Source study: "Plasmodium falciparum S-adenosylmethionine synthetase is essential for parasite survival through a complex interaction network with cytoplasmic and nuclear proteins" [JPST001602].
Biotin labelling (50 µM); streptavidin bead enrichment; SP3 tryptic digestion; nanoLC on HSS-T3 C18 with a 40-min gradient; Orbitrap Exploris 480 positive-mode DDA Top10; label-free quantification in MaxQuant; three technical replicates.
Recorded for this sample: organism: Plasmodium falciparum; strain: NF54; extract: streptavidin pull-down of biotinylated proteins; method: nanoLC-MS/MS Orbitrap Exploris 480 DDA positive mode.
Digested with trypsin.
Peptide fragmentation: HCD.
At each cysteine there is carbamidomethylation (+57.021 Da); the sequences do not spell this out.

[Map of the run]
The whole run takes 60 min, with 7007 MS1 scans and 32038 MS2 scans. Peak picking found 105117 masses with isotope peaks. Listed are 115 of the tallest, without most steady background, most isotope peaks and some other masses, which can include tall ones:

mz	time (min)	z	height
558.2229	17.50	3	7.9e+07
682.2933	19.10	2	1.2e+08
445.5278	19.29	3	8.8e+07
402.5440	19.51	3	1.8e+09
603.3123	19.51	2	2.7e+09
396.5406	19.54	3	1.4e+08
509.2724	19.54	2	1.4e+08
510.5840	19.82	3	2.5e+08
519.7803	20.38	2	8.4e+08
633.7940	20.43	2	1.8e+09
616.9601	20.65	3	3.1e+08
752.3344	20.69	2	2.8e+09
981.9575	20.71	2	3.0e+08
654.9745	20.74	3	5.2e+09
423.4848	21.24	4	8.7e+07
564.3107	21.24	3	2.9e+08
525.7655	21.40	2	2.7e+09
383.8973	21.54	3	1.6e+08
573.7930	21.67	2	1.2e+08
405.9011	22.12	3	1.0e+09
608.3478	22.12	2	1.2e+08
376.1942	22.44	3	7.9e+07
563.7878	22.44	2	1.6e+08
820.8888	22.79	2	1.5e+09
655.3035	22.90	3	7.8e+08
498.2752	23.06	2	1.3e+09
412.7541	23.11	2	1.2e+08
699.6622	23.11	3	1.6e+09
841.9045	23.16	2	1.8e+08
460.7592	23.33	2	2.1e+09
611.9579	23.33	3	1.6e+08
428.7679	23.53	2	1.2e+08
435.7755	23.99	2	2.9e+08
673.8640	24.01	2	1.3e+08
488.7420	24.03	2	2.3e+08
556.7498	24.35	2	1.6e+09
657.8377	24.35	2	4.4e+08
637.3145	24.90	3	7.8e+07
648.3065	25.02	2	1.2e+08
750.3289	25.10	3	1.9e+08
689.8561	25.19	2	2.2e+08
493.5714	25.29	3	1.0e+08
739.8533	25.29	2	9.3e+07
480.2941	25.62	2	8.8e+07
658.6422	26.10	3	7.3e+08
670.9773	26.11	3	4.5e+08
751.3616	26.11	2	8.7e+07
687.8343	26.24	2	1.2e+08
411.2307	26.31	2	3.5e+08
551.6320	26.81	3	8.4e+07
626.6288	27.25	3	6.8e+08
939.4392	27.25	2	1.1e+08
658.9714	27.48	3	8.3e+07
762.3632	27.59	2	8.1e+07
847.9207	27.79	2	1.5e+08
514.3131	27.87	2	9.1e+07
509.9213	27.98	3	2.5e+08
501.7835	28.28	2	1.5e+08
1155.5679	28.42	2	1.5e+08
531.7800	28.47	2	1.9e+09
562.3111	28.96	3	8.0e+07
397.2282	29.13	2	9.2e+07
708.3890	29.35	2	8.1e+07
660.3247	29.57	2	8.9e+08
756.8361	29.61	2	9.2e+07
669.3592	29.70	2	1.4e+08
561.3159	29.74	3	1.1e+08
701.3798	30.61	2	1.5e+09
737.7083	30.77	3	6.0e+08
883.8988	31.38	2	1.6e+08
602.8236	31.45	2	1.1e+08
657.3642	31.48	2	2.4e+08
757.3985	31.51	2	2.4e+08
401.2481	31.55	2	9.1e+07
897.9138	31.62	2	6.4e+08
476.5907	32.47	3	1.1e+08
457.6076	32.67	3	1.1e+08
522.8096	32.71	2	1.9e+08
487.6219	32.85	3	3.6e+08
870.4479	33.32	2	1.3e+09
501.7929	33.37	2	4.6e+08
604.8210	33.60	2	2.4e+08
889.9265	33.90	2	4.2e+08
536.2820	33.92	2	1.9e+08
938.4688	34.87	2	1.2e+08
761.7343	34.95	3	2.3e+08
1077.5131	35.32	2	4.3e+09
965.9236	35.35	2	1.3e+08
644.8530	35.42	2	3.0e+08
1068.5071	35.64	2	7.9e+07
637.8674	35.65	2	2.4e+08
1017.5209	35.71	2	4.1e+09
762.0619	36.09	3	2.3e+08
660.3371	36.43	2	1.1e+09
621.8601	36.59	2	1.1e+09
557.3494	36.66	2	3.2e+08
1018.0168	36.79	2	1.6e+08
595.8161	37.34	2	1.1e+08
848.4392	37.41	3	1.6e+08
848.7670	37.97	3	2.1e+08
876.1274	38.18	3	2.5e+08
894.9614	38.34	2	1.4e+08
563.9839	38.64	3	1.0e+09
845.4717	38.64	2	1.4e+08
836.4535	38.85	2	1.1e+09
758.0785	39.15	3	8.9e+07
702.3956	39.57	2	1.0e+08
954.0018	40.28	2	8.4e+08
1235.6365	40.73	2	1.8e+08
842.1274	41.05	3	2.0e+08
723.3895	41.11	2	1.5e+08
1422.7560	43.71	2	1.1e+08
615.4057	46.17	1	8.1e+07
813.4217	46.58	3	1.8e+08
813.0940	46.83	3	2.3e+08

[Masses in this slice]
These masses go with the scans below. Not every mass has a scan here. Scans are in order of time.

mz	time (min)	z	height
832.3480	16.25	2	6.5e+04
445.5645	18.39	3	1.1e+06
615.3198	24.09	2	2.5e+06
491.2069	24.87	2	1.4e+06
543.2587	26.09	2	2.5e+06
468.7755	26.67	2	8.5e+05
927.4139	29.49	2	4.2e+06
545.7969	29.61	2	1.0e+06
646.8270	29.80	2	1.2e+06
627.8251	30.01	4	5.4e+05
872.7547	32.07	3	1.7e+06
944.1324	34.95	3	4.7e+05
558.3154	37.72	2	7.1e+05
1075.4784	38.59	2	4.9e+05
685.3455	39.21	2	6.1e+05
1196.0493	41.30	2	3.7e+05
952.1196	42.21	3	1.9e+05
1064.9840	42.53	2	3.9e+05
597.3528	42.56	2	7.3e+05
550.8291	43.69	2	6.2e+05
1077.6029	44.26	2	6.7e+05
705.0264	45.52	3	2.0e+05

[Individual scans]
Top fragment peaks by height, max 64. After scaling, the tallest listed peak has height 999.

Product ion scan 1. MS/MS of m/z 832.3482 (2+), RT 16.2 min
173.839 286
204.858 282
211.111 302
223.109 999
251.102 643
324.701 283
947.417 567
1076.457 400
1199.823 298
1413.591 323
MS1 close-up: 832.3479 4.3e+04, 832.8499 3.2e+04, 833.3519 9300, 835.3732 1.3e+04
Explained peaks:
* 223.109 = a2
* 251.102 = b2
* 947.417 = y8
* 1076.457 = y9
* 1413.591 = y12
Shortlist:
1) SYSSYENQNDDVSR [0.60]

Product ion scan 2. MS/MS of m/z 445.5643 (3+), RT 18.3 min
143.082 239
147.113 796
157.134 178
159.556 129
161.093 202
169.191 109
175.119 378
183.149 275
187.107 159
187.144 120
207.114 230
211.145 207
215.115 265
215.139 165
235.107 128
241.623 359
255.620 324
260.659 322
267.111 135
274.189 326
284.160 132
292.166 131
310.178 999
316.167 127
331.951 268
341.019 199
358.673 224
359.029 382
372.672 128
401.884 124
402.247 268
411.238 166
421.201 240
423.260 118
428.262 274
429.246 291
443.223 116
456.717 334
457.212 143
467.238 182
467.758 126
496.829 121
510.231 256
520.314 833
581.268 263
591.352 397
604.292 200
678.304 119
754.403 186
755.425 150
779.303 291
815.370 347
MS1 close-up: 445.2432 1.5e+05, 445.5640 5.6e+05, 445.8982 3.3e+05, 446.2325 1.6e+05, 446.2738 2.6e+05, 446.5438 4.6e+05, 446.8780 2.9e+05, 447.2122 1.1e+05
Explained peaks:
* 147.113 = y1
* 183.149 = internal PI-CO
* 207.114 = internal AY-CO
* 211.145 = internal PI
* 235.107 = internal AY
* 255.620 = b4²⁺
* 260.659 = y4²⁺
* 267.111 = internal EH
* 292.166 = y2-H2O
* 310.178 = y2
* 372.672 = b6²⁺
* 423.260 = y3
* 456.717 = b8²⁺
* 510.231 = b4
* 520.314 = y4
* 581.268 = b5
* 591.352 = y5
* 815.370 = b7
Shortlist:
1) DKEHAYAPIYK [0.99]

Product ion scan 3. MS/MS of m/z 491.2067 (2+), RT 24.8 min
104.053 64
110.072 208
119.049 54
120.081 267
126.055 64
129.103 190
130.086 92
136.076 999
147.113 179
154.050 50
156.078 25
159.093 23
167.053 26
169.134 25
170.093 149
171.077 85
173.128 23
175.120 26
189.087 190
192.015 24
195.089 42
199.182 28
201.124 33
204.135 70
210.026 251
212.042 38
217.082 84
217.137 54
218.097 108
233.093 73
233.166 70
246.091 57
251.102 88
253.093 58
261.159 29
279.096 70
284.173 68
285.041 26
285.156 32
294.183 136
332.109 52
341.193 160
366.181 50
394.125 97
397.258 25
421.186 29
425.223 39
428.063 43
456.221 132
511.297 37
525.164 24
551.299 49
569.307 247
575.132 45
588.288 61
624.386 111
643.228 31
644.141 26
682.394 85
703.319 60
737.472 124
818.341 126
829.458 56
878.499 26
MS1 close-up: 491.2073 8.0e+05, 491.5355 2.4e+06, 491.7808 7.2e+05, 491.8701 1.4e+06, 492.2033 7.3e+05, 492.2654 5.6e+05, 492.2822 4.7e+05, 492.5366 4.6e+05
Explained peaks:
* 104.053 = M immonium
* 120.081 = F immonium
* 129.103 = y1-H2O
* 130.086 = y1-NH3
* 136.076 = Y immonium
* 147.113 = y1
* 251.102 = a2
* 279.096 = b2
* 294.183 = y2
* 394.125 = b3
* 425.223 = y3
* 525.164 = internal DDYM
* 588.288 = y4
* 703.319 = y5
* 818.341 = y6
Shortlist:
1) YDDYMFK [0.99]
Looks chimeric with: NMLLNLHK, 2+, precursor 491.78. Ions: b2 246.091, y2 284.173, y3 397.258, y4 511.297, y5 624.386, y6 737.472

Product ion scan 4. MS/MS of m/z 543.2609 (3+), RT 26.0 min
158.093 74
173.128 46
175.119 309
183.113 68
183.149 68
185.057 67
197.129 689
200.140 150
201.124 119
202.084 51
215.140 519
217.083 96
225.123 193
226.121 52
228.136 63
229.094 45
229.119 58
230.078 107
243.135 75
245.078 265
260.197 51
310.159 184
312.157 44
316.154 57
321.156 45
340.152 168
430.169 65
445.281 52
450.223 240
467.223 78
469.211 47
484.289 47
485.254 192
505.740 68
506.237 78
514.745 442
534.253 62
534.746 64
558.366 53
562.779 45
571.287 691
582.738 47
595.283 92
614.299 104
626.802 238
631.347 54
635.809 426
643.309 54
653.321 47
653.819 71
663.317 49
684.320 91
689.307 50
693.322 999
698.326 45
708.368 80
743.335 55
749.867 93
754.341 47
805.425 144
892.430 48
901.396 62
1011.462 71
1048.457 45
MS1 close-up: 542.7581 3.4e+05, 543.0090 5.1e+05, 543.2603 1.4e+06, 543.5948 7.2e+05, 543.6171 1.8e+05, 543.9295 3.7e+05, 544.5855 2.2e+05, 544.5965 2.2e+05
Explained peaks:
* 158.093 = y1-NH3
* 175.119 = y1
* 201.124 = internal LD-CO
* 215.140 = a2
* 217.083 = internal DE-CO
* 225.123 = b2-H2O
* 229.119 = internal LD
* 243.135 = b2
* 245.078 = internal DE
* 321.156 = y2-NH3
* 340.152 = b3-H2O
* 450.223 = y6²⁺
* 485.254 = y3
* 505.740 = y7-H2O²⁺
* 506.237 = y7-NH3²⁺
* 514.745 = y7²⁺
* 562.779 = y8-NH3²⁺
* 571.287 = y8²⁺
* 614.299 = y4
* 626.802 = y9-H2O²⁺
* 635.809 = y9²⁺
* 684.320 = y10-H2O²⁺
* 693.322 = y10²⁺
* 743.335 = y5
* 749.867 = y11²⁺
* 1011.462 = y7-NH3
Shortlist:
1) ELDEIEREEFYR [0.99]

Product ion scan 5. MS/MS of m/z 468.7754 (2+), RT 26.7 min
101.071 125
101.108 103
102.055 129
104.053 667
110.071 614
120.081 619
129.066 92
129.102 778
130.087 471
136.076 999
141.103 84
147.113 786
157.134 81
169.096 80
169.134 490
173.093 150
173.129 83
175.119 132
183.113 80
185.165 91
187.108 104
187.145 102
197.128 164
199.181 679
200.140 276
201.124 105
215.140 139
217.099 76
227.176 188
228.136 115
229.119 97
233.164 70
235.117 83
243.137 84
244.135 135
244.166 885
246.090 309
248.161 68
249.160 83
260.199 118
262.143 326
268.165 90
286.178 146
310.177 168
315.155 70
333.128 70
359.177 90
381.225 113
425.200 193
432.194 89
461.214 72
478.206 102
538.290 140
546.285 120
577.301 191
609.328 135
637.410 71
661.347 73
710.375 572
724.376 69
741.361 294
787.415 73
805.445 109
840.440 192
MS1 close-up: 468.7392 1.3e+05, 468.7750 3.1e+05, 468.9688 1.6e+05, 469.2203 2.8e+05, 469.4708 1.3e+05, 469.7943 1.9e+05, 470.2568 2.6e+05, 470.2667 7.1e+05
Explained peaks:
* 101.108 = K immonium
* 129.102 = y1-H2O
* 130.087 = y1-NH3
* 136.076 = Y immonium
* 147.113 = y1
* 199.181 = a2
* 227.176 = b2
* 262.143 = y2
* 268.165 = internal LTA-H2O
* 286.178 = internal LTA
* 425.200 = y3
* 538.290 = y4
* 609.328 = y5
* 710.375 = y6
* 805.445 = y7-H2O
Shortlist:
1) LLTALYDK [0.99]

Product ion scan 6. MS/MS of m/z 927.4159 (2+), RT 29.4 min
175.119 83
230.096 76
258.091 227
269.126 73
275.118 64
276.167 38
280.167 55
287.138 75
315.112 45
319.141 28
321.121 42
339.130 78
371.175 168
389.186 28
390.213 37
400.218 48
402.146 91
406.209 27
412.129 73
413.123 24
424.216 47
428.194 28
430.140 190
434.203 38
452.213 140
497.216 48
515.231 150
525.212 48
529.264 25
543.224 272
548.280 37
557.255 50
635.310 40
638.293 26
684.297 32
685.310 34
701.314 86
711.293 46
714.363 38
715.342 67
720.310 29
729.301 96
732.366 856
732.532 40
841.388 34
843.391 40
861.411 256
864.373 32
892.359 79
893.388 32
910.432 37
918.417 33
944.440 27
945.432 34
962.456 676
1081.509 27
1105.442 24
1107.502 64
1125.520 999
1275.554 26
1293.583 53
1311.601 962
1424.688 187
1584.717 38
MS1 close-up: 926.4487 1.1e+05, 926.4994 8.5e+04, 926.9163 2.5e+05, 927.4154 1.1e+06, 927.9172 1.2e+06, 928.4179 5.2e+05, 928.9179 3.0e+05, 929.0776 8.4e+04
Explained peaks:
* 175.119 = y1
* 230.096 = internal PC-CO
* 258.091 = internal PC
* 276.167 = y2
* 315.112 = internal GPC
* 371.175 = internal PCL
* 390.213 = y3
* 402.146 = a4
* 412.129 = b4-H2O
* 428.194 = internal GPCL
* 430.140 = b4
* 515.231 = a5
* 525.212 = b5-H2O
* 543.224 = b5
* 548.280 = y5
* 557.255 = internal PCLW
* 635.310 = y6
* 701.314 = a6
* 711.293 = b6-H2O
* 715.342 = y7-NH3
* 729.301 = b6
* 732.366 = y7
* 841.388 = y14²⁺
* 843.391 = y8-H2O
* 861.411 = y8
* 944.440 = y9-H2O
* 945.432 = y9-NH3
* 962.456 = y9
* 1105.442 = b9-NH3
* 1107.502 = y10-H2O
* 1125.520 = y10
* 1293.583 = y11-H2O
* 1311.601 = y11
* 1424.688 = y12
* 1584.717 = y13
Shortlist:
1) N[Deamidated]GPCLWYTEPSGTNTR [0.99]

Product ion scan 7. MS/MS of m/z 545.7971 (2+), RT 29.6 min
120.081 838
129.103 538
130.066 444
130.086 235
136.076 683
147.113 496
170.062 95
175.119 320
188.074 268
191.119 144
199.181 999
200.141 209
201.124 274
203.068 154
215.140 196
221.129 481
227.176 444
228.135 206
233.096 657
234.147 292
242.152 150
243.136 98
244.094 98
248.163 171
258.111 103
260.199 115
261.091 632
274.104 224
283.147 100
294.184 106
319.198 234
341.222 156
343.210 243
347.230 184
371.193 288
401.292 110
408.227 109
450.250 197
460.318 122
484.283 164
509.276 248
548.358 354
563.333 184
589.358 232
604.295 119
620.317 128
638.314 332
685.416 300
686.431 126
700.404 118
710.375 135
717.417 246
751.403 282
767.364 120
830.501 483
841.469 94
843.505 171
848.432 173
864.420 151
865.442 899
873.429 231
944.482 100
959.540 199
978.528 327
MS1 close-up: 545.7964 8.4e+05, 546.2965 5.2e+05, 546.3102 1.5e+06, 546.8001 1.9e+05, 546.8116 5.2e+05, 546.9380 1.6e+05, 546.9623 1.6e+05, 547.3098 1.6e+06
Explained peaks:
* 129.103 = y1-H2O
* 130.086 = y1-NH3
* 147.113 = y1
* 233.096 = a2
* 234.147 = y2
* 261.091 = b2
* 347.230 = y3
* 371.193 = internal ELQ
* 460.318 = y4
* 589.358 = y5
* 717.417 = y6
* 830.501 = y7
* 944.482 = b8
* 959.540 = y8
Shortlist:
1) MELQEIISK [0.99]

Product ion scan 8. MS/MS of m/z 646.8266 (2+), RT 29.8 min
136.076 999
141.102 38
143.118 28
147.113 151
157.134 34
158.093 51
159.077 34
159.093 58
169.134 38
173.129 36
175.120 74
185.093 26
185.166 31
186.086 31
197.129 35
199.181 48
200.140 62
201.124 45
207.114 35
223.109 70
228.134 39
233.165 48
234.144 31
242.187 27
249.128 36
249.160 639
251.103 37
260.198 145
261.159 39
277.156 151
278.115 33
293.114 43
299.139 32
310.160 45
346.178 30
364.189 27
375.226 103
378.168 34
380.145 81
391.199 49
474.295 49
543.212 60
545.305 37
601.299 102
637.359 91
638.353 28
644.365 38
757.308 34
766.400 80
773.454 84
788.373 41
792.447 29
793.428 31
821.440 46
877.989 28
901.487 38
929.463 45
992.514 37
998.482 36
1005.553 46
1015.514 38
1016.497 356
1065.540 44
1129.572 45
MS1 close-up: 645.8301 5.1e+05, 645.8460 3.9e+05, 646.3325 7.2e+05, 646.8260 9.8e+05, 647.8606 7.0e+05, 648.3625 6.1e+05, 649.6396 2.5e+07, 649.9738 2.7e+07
Explained peaks:
* 136.076 = Y immonium
* 147.113 = y1
* 173.129 = internal LS-CO
* 201.124 = internal LS
* 223.109 = internal SY-CO
* 242.187 = y2-H2O
* 249.160 = a2
* 251.103 = internal SY
* 260.198 = y2
* 277.156 = b2
* 293.114 = internal YE
* 346.178 = b3-H2O
* 364.189 = b3
* 375.226 = y3
* 378.168 = internal YVD
* 380.145 = internal SYE
* 474.295 = y4
* 543.212 = internal SYEY
* 637.359 = y5
* 766.400 = y6
* 929.463 = y7
* 998.482 = y8-H2O
* 1016.497 = y8
* 1129.572 = y9
Shortlist:
1) YLSYEYVDLK [0.99]

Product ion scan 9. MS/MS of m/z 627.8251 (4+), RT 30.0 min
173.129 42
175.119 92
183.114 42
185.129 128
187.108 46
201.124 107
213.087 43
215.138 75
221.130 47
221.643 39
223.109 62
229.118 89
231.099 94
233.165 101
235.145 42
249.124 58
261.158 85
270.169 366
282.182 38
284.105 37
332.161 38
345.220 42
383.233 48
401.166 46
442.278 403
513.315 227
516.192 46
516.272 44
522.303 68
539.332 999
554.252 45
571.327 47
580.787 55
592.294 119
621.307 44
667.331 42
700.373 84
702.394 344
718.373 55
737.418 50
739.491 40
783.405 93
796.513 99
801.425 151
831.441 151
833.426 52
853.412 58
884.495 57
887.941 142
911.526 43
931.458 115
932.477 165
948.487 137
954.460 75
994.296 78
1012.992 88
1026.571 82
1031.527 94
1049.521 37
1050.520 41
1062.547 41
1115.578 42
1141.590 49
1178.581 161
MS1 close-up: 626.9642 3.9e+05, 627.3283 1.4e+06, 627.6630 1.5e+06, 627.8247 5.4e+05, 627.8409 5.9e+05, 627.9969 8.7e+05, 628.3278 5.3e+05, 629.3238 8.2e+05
Explained peaks:
* 175.119 = y1
* 185.129 = b2
* 580.787 = y10-NH3²⁺
* 592.294 = y15³⁺
* 621.307 = b17³⁺
* 700.373 = y6-H2O
* 833.426 = y7
* 887.941 = y15²⁺
* 931.458 = b17²⁺
* 1012.992 = y17²⁺
* 1062.547 = y9
Shortlist:
1) ALISVYSPNEEKDKTDADIMLR [0.90]
Looks chimeric with: KPM[Oxidation]VVETFTEYPPLGR, 3+, precursor 627.33. Ions: y4 442.278, y5 539.332, b5 571.327, y6 702.394, b7 801.425, y7 831.441, b8 948.487, b10 1178.581

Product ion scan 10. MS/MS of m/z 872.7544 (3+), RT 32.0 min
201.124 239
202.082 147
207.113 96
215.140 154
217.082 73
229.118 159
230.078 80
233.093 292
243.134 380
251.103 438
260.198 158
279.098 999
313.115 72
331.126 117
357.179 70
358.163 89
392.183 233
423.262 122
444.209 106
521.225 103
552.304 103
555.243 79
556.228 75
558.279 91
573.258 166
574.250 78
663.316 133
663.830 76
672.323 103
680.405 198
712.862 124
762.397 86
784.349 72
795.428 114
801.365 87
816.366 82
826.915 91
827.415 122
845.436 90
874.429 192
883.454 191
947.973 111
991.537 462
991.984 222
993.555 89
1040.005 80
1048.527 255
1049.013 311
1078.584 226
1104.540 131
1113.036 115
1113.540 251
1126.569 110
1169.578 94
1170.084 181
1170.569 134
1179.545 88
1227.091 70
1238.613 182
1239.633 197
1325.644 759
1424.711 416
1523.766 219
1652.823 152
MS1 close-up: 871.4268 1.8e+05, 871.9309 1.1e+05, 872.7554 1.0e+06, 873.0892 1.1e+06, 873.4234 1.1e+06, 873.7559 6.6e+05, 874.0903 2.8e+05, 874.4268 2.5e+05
Explained peaks:
* 201.124 = internal DL-CO
* 202.082 = internal NS
* 215.140 = internal LE-CO
* 217.082 = internal SE
* 229.118 = internal DL
* 243.134 = internal LE
* 251.103 = a2
* 260.198 = y2
* 279.098 = b2
* 313.115 = internal ENS-H2O
* 331.126 = internal ENS
* 357.179 = internal LEN
* 358.163 = internal DLE
* 392.183 = b3
* 423.262 = y3
* 444.209 = internal LENS
* 521.225 = b4
* 552.304 = y4
* 663.316 = y11²⁺
* 680.405 = y5
* 712.862 = y12²⁺
* 762.397 = y13²⁺
* 795.428 = y6
* 826.915 = y14²⁺
* 827.415 = y14²⁺ 13C
* 883.454 = y15²⁺
* 947.973 = y16²⁺
* 991.537 = y8
* 1040.005 = y18-NH3²⁺
* 1048.527 = y18²⁺
* 1078.584 = y9
* 1113.036 = y19²⁺
* 1113.540 = y19²⁺ 13C
* 1169.578 = y20²⁺
* 1170.084 = y20²⁺ 13C
* 1227.091 = y21²⁺
* 1238.613 = y10
* 1325.644 = y11
* 1424.711 = y12
* 1523.766 = y13
* 1652.823 = y14
Shortlist:
1) YDLENSELEVVSCSPVDKEYIK [0.99]

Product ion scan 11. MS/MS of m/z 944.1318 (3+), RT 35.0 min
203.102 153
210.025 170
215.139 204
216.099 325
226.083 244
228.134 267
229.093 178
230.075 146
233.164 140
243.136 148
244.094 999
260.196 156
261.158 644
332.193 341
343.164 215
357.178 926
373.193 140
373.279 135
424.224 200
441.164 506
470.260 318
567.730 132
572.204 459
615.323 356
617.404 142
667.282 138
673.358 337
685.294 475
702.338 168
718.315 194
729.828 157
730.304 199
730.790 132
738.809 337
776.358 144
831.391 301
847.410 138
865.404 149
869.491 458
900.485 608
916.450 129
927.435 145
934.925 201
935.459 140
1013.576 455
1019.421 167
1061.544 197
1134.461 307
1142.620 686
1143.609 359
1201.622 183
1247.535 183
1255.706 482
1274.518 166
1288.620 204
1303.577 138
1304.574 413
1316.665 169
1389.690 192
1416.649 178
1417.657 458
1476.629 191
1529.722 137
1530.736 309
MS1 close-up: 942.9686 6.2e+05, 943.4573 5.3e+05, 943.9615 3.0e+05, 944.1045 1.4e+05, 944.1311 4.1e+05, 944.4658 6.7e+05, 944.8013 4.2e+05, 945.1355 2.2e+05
Explained peaks:
* 203.102 = b2
* 261.158 = y2
* 332.193 = y3
* 343.164 = internal DLN
* 357.178 = internal EIN
* 470.260 = internal IEIN
* 567.730 = b10²⁺
* 673.358 = y6
* 730.304 = b13-NH3²⁺
* 738.809 = b13²⁺
* 900.485 = y8
* 1013.576 = y9
* 1019.421 = b9
* 1134.461 = b10
* 1142.620 = y10
* 1247.535 = b11
* 1255.706 = y11
* 1476.629 = b13
Shortlist:
1) TTNDKSENEDLNDVIEININNIANK [0.99]

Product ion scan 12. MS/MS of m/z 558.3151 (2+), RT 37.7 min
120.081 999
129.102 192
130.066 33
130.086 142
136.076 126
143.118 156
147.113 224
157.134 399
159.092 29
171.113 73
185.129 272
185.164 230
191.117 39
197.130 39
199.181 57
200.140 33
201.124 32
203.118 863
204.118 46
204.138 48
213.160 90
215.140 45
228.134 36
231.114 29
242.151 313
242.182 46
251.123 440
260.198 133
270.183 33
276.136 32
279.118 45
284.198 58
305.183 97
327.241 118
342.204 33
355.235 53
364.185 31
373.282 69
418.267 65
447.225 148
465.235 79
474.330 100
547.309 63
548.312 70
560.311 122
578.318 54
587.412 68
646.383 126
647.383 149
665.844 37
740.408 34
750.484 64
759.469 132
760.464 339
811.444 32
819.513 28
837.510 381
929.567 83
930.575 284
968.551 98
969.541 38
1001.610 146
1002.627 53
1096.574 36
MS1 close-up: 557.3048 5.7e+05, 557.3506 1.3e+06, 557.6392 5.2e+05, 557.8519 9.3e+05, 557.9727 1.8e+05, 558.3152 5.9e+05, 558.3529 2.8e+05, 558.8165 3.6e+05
Explained peaks:
* 120.081 = F immonium
* 129.102 = y1-H2O
* 130.086 = y1-NH3
* 136.076 = Y immonium
* 147.113 = y1
* 251.123 = a2
* 260.198 = y2
* 279.118 = b2
* 364.185 = internal SYL
* 373.282 = y3
* 465.235 = internal SYLT
* 474.330 = y4
* 587.412 = y5
* 750.484 = y6
* 837.510 = y7
* 968.551 = y8
Shortlist:
1) FMSYLTLIK [0.99]
Looks chimeric with: LAGILVELTGK, 2+, precursor 557.35. Ions: b2 185.129, b3 242.151, y3 305.183, b4 355.235, y4 418.267, y5 547.309, y6 646.383, y9 929.567

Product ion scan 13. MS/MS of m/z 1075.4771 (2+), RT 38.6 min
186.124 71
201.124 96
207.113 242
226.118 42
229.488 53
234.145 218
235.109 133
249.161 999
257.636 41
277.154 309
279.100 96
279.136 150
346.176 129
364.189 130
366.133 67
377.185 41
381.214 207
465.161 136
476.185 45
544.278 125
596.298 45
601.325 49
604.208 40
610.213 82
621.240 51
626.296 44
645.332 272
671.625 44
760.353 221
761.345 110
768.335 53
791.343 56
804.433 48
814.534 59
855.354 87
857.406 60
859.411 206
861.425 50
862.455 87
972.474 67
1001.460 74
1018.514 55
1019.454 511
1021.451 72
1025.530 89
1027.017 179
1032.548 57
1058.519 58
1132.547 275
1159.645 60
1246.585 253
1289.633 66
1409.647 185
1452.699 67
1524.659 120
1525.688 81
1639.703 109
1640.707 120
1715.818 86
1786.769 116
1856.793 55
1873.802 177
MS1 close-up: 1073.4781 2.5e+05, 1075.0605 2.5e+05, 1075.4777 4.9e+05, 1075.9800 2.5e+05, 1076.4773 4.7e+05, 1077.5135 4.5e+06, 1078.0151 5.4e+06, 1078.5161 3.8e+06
Explained peaks:
* 201.124 = internal IS
* 207.113 = internal SF-CO
* 234.145 = y2
* 235.109 = internal SF
* 249.161 = a2
* 277.154 = b2
* 279.100 = internal DY
* 346.176 = b3-H2O
* 364.189 = b3
* 381.214 = y3
* 465.161 = internal SFDD
* 476.185 = internal CVDT
* 544.278 = y4
* 645.332 = y5
* 760.353 = y6
* 1019.454 = y8
* 1132.547 = y9
* 1246.585 = y10
* 1409.647 = y11
* 1524.659 = y12
* 1639.703 = y13
* 1640.707 = y13 13C
* 1786.769 = y14
* 1856.793 = y15-NH3
* 1873.802 = y15
Shortlist:
1) YISFDDYNLCVDTYFSK [0.99]

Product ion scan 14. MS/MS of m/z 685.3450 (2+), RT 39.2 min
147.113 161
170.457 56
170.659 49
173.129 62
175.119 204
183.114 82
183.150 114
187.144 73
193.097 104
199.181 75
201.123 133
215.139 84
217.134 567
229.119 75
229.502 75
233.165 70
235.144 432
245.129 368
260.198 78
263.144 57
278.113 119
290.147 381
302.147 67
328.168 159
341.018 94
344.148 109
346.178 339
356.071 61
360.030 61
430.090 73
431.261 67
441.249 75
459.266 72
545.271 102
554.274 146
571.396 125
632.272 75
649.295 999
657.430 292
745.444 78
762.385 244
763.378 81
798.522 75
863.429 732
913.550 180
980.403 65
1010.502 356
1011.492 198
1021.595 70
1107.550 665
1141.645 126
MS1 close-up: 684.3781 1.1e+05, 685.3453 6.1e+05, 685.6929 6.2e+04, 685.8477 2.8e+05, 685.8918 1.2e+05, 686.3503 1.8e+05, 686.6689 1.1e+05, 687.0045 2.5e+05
Explained peaks:
* 175.119 = y1
* 187.144 = internal TL-CO
* 215.139 = internal TL
* 235.144 = a2
* 245.129 = b2-H2O
* 290.147 = y2
* 328.168 = internal PFT-H2O
* 346.178 = internal PFT
* 545.271 = y9-H2O²⁺
* 554.274 = y9²⁺
* 632.272 = y5-NH3
* 649.295 = y5
* 762.385 = y6
* 863.429 = y7
* 1010.502 = y8
* 1107.550 = y9
Shortlist:
1) YVPFTLPFDDR [0.99]
Looks chimeric with: IDDIDNLGILLR, 2+, precursor 685.39. Ions: b2 229.119, b3 344.148, y5 571.396, y7 798.522, y8 913.550

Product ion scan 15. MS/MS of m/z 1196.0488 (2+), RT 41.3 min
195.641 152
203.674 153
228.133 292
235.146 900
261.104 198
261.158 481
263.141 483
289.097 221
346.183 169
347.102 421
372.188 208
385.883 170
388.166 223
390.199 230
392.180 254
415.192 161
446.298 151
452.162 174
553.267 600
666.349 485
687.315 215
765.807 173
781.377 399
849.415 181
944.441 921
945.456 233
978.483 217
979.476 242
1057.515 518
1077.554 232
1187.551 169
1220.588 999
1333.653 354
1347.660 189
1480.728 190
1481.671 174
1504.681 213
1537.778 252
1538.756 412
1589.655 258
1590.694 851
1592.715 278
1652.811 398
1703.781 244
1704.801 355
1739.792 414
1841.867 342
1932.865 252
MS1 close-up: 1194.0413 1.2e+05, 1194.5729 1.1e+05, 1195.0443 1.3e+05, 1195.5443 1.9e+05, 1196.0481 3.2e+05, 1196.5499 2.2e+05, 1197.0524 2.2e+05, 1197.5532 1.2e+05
Explained peaks:
* 228.133 = internal VAG
* 235.146 = a2
* 261.158 = y2
* 263.141 = b2
* 289.097 = internal AGC
* 372.188 = y3-H2O
* 388.166 = internal VAGC
* 390.199 = y3
* 553.267 = y4
* 666.349 = y5
* 781.377 = y6
* 944.441 = y7
* 1057.515 = y8
* 1187.551 = parent-NH3²⁺
* 1220.588 = y9
* 1333.653 = y10
* 1480.728 = y11
* 1537.778 = y12
* 1592.715 = b14-H2O
* 1652.811 = y13
* 1739.792 = y14
Shortlist:
1) YVAGCTSN[Deamidated]GFIYLYDLYENK [0.90]

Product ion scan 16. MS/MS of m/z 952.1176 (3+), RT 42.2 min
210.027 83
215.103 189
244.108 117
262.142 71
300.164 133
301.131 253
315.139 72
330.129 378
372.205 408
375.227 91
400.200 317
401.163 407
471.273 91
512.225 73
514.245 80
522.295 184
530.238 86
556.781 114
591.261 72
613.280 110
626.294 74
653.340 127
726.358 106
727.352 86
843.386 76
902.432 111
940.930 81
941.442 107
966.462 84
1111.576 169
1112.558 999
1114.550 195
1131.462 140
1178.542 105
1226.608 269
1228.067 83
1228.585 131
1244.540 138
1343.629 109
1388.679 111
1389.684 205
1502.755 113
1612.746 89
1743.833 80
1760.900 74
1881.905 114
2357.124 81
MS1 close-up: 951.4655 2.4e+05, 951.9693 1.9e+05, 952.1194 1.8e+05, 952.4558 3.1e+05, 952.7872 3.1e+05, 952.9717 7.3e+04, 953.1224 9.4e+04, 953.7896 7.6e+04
Explained peaks:
* 262.142 = y2
* 301.131 = internal GGW
* 372.205 = a4
* 375.227 = y3
* 400.200 = b4
* 522.295 = y4
* 556.781 = y9²⁺
* 591.261 = internal PNTFM
* 653.340 = y5
* 843.386 = b9-H2O
* 940.930 = y16²⁺
* 1112.558 = y9
* 1178.542 = y21²⁺
* 1228.067 = y22²⁺
* 1612.746 = y14
* 1743.833 = y15
Shortlist:
1) VGGWVGSSMIHMGDTNIPNTFMFIDK [0.90]

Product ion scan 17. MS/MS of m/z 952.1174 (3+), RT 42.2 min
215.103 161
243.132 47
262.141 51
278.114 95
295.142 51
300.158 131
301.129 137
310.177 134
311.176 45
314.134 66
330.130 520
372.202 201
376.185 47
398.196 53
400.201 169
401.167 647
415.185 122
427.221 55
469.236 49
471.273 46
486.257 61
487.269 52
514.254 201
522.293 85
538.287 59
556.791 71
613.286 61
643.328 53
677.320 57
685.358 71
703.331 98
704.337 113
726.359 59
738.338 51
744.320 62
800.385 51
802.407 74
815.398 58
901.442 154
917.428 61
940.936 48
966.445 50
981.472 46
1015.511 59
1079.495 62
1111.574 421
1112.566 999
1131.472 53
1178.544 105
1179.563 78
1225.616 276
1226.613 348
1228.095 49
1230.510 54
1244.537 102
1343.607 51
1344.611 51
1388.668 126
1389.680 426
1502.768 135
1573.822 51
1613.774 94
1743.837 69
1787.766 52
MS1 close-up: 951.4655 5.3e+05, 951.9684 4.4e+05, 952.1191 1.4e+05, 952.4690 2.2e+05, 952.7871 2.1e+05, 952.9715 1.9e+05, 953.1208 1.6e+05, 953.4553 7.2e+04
Same precursor as scan 16 and at about the same time. The peaks in common include scan 16's b4, y2, y4, y9, y15, y16²⁺ and y21²⁺.
Explained peaks:
* 262.141 = y2
* 301.129 = internal GGW
* 372.202 = a4
* 400.201 = b4
* 522.293 = y4
* 538.287 = b6-H2O
* 643.328 = b7
* 901.442 = y7
* 940.936 = y16²⁺
* 1015.511 = y8
* 1112.566 = y9
* 1178.544 = y21²⁺
* 1225.616 = y10
* 1226.613 = y10 13C
* 1228.095 = y22²⁺
* 1743.837 = y15
Shortlist:
1) VGGWVGSSMIHMGDTNIPNTFMFIDK [0.90]
Looks chimeric with: DVDALYNPLSEFEVYK, 2+, precursor 951.47. Ions: b2 215.103, y2 310.177, b3 330.130, b4 401.167, b5 514.254, b6 677.320, y5 685.358, y9 1111.574

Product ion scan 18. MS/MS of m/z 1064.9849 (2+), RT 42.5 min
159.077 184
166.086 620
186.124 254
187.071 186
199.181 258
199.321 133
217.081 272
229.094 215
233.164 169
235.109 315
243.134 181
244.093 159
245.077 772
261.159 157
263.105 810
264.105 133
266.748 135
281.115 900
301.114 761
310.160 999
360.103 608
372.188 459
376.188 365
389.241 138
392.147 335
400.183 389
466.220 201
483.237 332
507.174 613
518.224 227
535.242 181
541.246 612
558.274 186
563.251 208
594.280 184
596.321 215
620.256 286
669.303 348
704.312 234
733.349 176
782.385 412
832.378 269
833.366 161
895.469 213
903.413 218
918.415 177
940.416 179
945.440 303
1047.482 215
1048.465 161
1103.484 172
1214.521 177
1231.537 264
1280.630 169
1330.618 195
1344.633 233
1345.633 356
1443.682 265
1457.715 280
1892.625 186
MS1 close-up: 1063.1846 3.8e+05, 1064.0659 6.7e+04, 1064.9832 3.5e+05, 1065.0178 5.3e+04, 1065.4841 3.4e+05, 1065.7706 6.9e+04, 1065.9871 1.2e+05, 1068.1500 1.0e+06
Explained peaks:
* 159.077 = a2
* 166.086 = y1
* 187.071 = b2
* 263.105 = y2-H2O
* 281.115 = y2
* 301.114 = b3
* 360.103 = internal DED
* 372.188 = a4
* 376.188 = internal LFD
* 392.147 = y3-H2O
* 400.183 = b4
* 507.174 = y4-H2O
* 541.246 = internal GEK[Biotin]
* 563.251 = b5
* 596.321 = internal K[Biotin]QI
* 620.256 = b6
* 669.303 = internal GEK[Biotin]Q
* 704.312 = internal YGEK[Biotin]
* 1103.484 = b8
* 1214.521 = b9-NH3
* 1231.537 = b9
* 1344.633 = b10
* 1345.633 = b10 13C
* 1457.715 = b11
Shortlist:
1) GENVYGEK[Biotin]QILFDEDF [0.85]

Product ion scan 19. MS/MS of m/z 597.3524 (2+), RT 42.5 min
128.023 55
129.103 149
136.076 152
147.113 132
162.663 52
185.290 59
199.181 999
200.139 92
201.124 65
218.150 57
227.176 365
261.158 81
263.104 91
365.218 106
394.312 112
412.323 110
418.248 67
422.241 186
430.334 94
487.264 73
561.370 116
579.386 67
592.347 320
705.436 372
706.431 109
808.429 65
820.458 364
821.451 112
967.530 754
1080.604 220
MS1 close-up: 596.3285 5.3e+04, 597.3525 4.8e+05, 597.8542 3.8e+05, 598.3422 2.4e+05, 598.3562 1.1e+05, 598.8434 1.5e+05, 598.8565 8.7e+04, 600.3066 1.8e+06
Explained peaks:
* 129.103 = y1-H2O
* 147.113 = y1
* 199.181 = a2
* 200.139 = y2-H2O
* 201.124 = y2-NH3
* 218.150 = y2
* 227.176 = b2
* 261.158 = internal LF
* 263.104 = internal FD
* 365.218 = y3
* 422.241 = y4
* 592.347 = y6
* 705.436 = y7
* 820.458 = y8
* 967.530 = y9
* 1080.604 = y10
Shortlist:
1) ILFDIGLGFAK [0.99]

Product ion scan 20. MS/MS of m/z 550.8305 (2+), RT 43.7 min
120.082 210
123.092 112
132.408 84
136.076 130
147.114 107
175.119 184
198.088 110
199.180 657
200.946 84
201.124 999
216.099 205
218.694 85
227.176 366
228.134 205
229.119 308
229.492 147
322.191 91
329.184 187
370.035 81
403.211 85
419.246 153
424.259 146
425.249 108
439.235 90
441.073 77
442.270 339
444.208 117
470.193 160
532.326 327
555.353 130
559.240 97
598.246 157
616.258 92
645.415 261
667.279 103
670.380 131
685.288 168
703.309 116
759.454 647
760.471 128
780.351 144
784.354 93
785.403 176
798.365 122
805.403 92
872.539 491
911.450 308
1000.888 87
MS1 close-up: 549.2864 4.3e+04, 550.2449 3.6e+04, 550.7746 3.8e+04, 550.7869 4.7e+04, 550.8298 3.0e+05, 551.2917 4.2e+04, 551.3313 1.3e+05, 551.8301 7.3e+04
Explained peaks:
* 175.119 = y1
* 201.124 = a2
* 229.119 = b2
* 419.246 = y3
* 532.326 = y4
* 645.415 = y5
* 759.454 = y6
* 872.539 = y7
Shortlist:
1) DIINLIMLR [0.99]

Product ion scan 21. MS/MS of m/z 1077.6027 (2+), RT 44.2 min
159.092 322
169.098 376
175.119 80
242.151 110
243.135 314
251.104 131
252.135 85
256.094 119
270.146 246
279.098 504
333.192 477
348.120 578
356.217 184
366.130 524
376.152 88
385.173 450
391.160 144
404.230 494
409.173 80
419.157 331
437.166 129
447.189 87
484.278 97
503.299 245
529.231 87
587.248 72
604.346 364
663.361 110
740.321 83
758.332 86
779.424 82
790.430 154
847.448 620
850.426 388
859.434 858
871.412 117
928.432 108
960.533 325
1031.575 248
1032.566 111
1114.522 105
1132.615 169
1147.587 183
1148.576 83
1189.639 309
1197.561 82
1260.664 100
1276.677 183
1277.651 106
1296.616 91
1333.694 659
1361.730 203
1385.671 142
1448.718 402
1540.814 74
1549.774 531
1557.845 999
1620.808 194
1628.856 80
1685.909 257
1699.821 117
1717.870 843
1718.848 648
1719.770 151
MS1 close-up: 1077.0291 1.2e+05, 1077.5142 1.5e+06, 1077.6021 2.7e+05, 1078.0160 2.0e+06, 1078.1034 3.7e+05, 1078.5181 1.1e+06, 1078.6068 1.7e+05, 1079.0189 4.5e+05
Explained peaks:
* 175.119 = y1
* 243.135 = b2
* 356.217 = b3
* 663.361 = y5
* 779.424 = y13²⁺
* 1147.587 = y9
* 1260.664 = y10
* 1361.730 = y11
* 1540.814 = y13-NH3
* 1557.845 = y13
* 1628.856 = y14
* 1685.909 = y15
Shortlist:
1) LELLGAPVTLNQEIFNNIR [0.99]
Looks chimeric with: YDSAPATDGSGTALGWTVAWK, 2+, precursor 1077.51. Ions: b2 279.098, y2 333.192, b3 366.130, y3 404.230, b4 437.166, y4 503.299, y5 604.346, y6 790.430, y7 847.448, y8 960.533, y9 1031.575, y10 1132.615, y11 1189.639, y12 1276.677, y13 1333.694, y14 1448.718, y15 1549.774, y16 1620.808

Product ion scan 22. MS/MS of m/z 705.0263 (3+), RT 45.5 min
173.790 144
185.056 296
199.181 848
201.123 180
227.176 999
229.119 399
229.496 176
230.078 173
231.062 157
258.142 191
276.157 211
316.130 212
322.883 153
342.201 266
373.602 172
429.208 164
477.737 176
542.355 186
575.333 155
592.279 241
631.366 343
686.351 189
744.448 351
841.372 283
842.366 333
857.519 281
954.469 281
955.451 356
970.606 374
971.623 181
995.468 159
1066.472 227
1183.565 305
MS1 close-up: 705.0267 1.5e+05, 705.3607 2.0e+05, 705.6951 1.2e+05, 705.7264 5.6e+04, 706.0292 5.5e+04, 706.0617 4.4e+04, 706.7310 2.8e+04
Explained peaks:
* 231.062 = b2
* 542.355 = y9²⁺
* 631.366 = y5
* 744.448 = y6
* 857.519 = y7
* 970.606 = y8
Shortlist:
1) DDNENNDNVLLILHSFIK [0.90]

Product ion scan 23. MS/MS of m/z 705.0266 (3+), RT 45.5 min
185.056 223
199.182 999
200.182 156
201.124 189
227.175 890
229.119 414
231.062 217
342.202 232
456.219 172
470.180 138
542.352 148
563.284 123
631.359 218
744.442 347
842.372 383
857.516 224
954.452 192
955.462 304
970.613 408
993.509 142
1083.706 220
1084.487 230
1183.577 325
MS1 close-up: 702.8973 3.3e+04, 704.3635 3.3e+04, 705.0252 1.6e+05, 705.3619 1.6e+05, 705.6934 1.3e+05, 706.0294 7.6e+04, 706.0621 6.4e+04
Same precursor as scan 22 and at about the same time. Recurring here: scan 22's b2, y5, y6, y8 and y9²⁺.
Explained peaks:
* 231.062 = b2
* 542.352 = y9²⁺
* 631.359 = y5
* 744.442 = y6
* 970.613 = y8
* 1083.706 = y9
Shortlist:
1) DDNENNDNVLLILHSFIK [0.90]

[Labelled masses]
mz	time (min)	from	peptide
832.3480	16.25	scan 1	SYSSYENQNDDVSR (uncertain)
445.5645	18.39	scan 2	DKEHAYAPIYK
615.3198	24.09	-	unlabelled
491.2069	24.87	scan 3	YDDYMFK
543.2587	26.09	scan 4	ELDEIEREEFYR
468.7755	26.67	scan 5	LLTALYDK
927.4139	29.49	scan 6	N[Deamidated]GPCLWYTEPSGTNTR
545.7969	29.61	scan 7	MELQEIISK
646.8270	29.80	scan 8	YLSYEYVDLK
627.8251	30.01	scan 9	ALISVYSPNEEKDKTDADIMLR
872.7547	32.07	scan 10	YDLENSELEVVSCSPVDKEYIK
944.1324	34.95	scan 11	TTNDKSENEDLNDVIEININNIANK
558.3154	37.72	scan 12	FMSYLTLIK
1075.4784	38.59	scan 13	YISFDDYNLCVDTYFSK
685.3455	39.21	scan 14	YVPFTLPFDDR
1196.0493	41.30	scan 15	YVAGCTSN[Deamidated]GFIYLYDLYENK
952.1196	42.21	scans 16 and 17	VGGWVGSSMIHMGDTNIPNTFMFIDK
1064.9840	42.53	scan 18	GENVYGEK[Biotin]QILFDEDF
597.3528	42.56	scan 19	ILFDIGLGFAK
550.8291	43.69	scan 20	DIINLIMLR
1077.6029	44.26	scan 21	LELLGAPVTLNQEIFNNIR
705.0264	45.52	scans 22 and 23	DDNENNDNVLLILHSFIK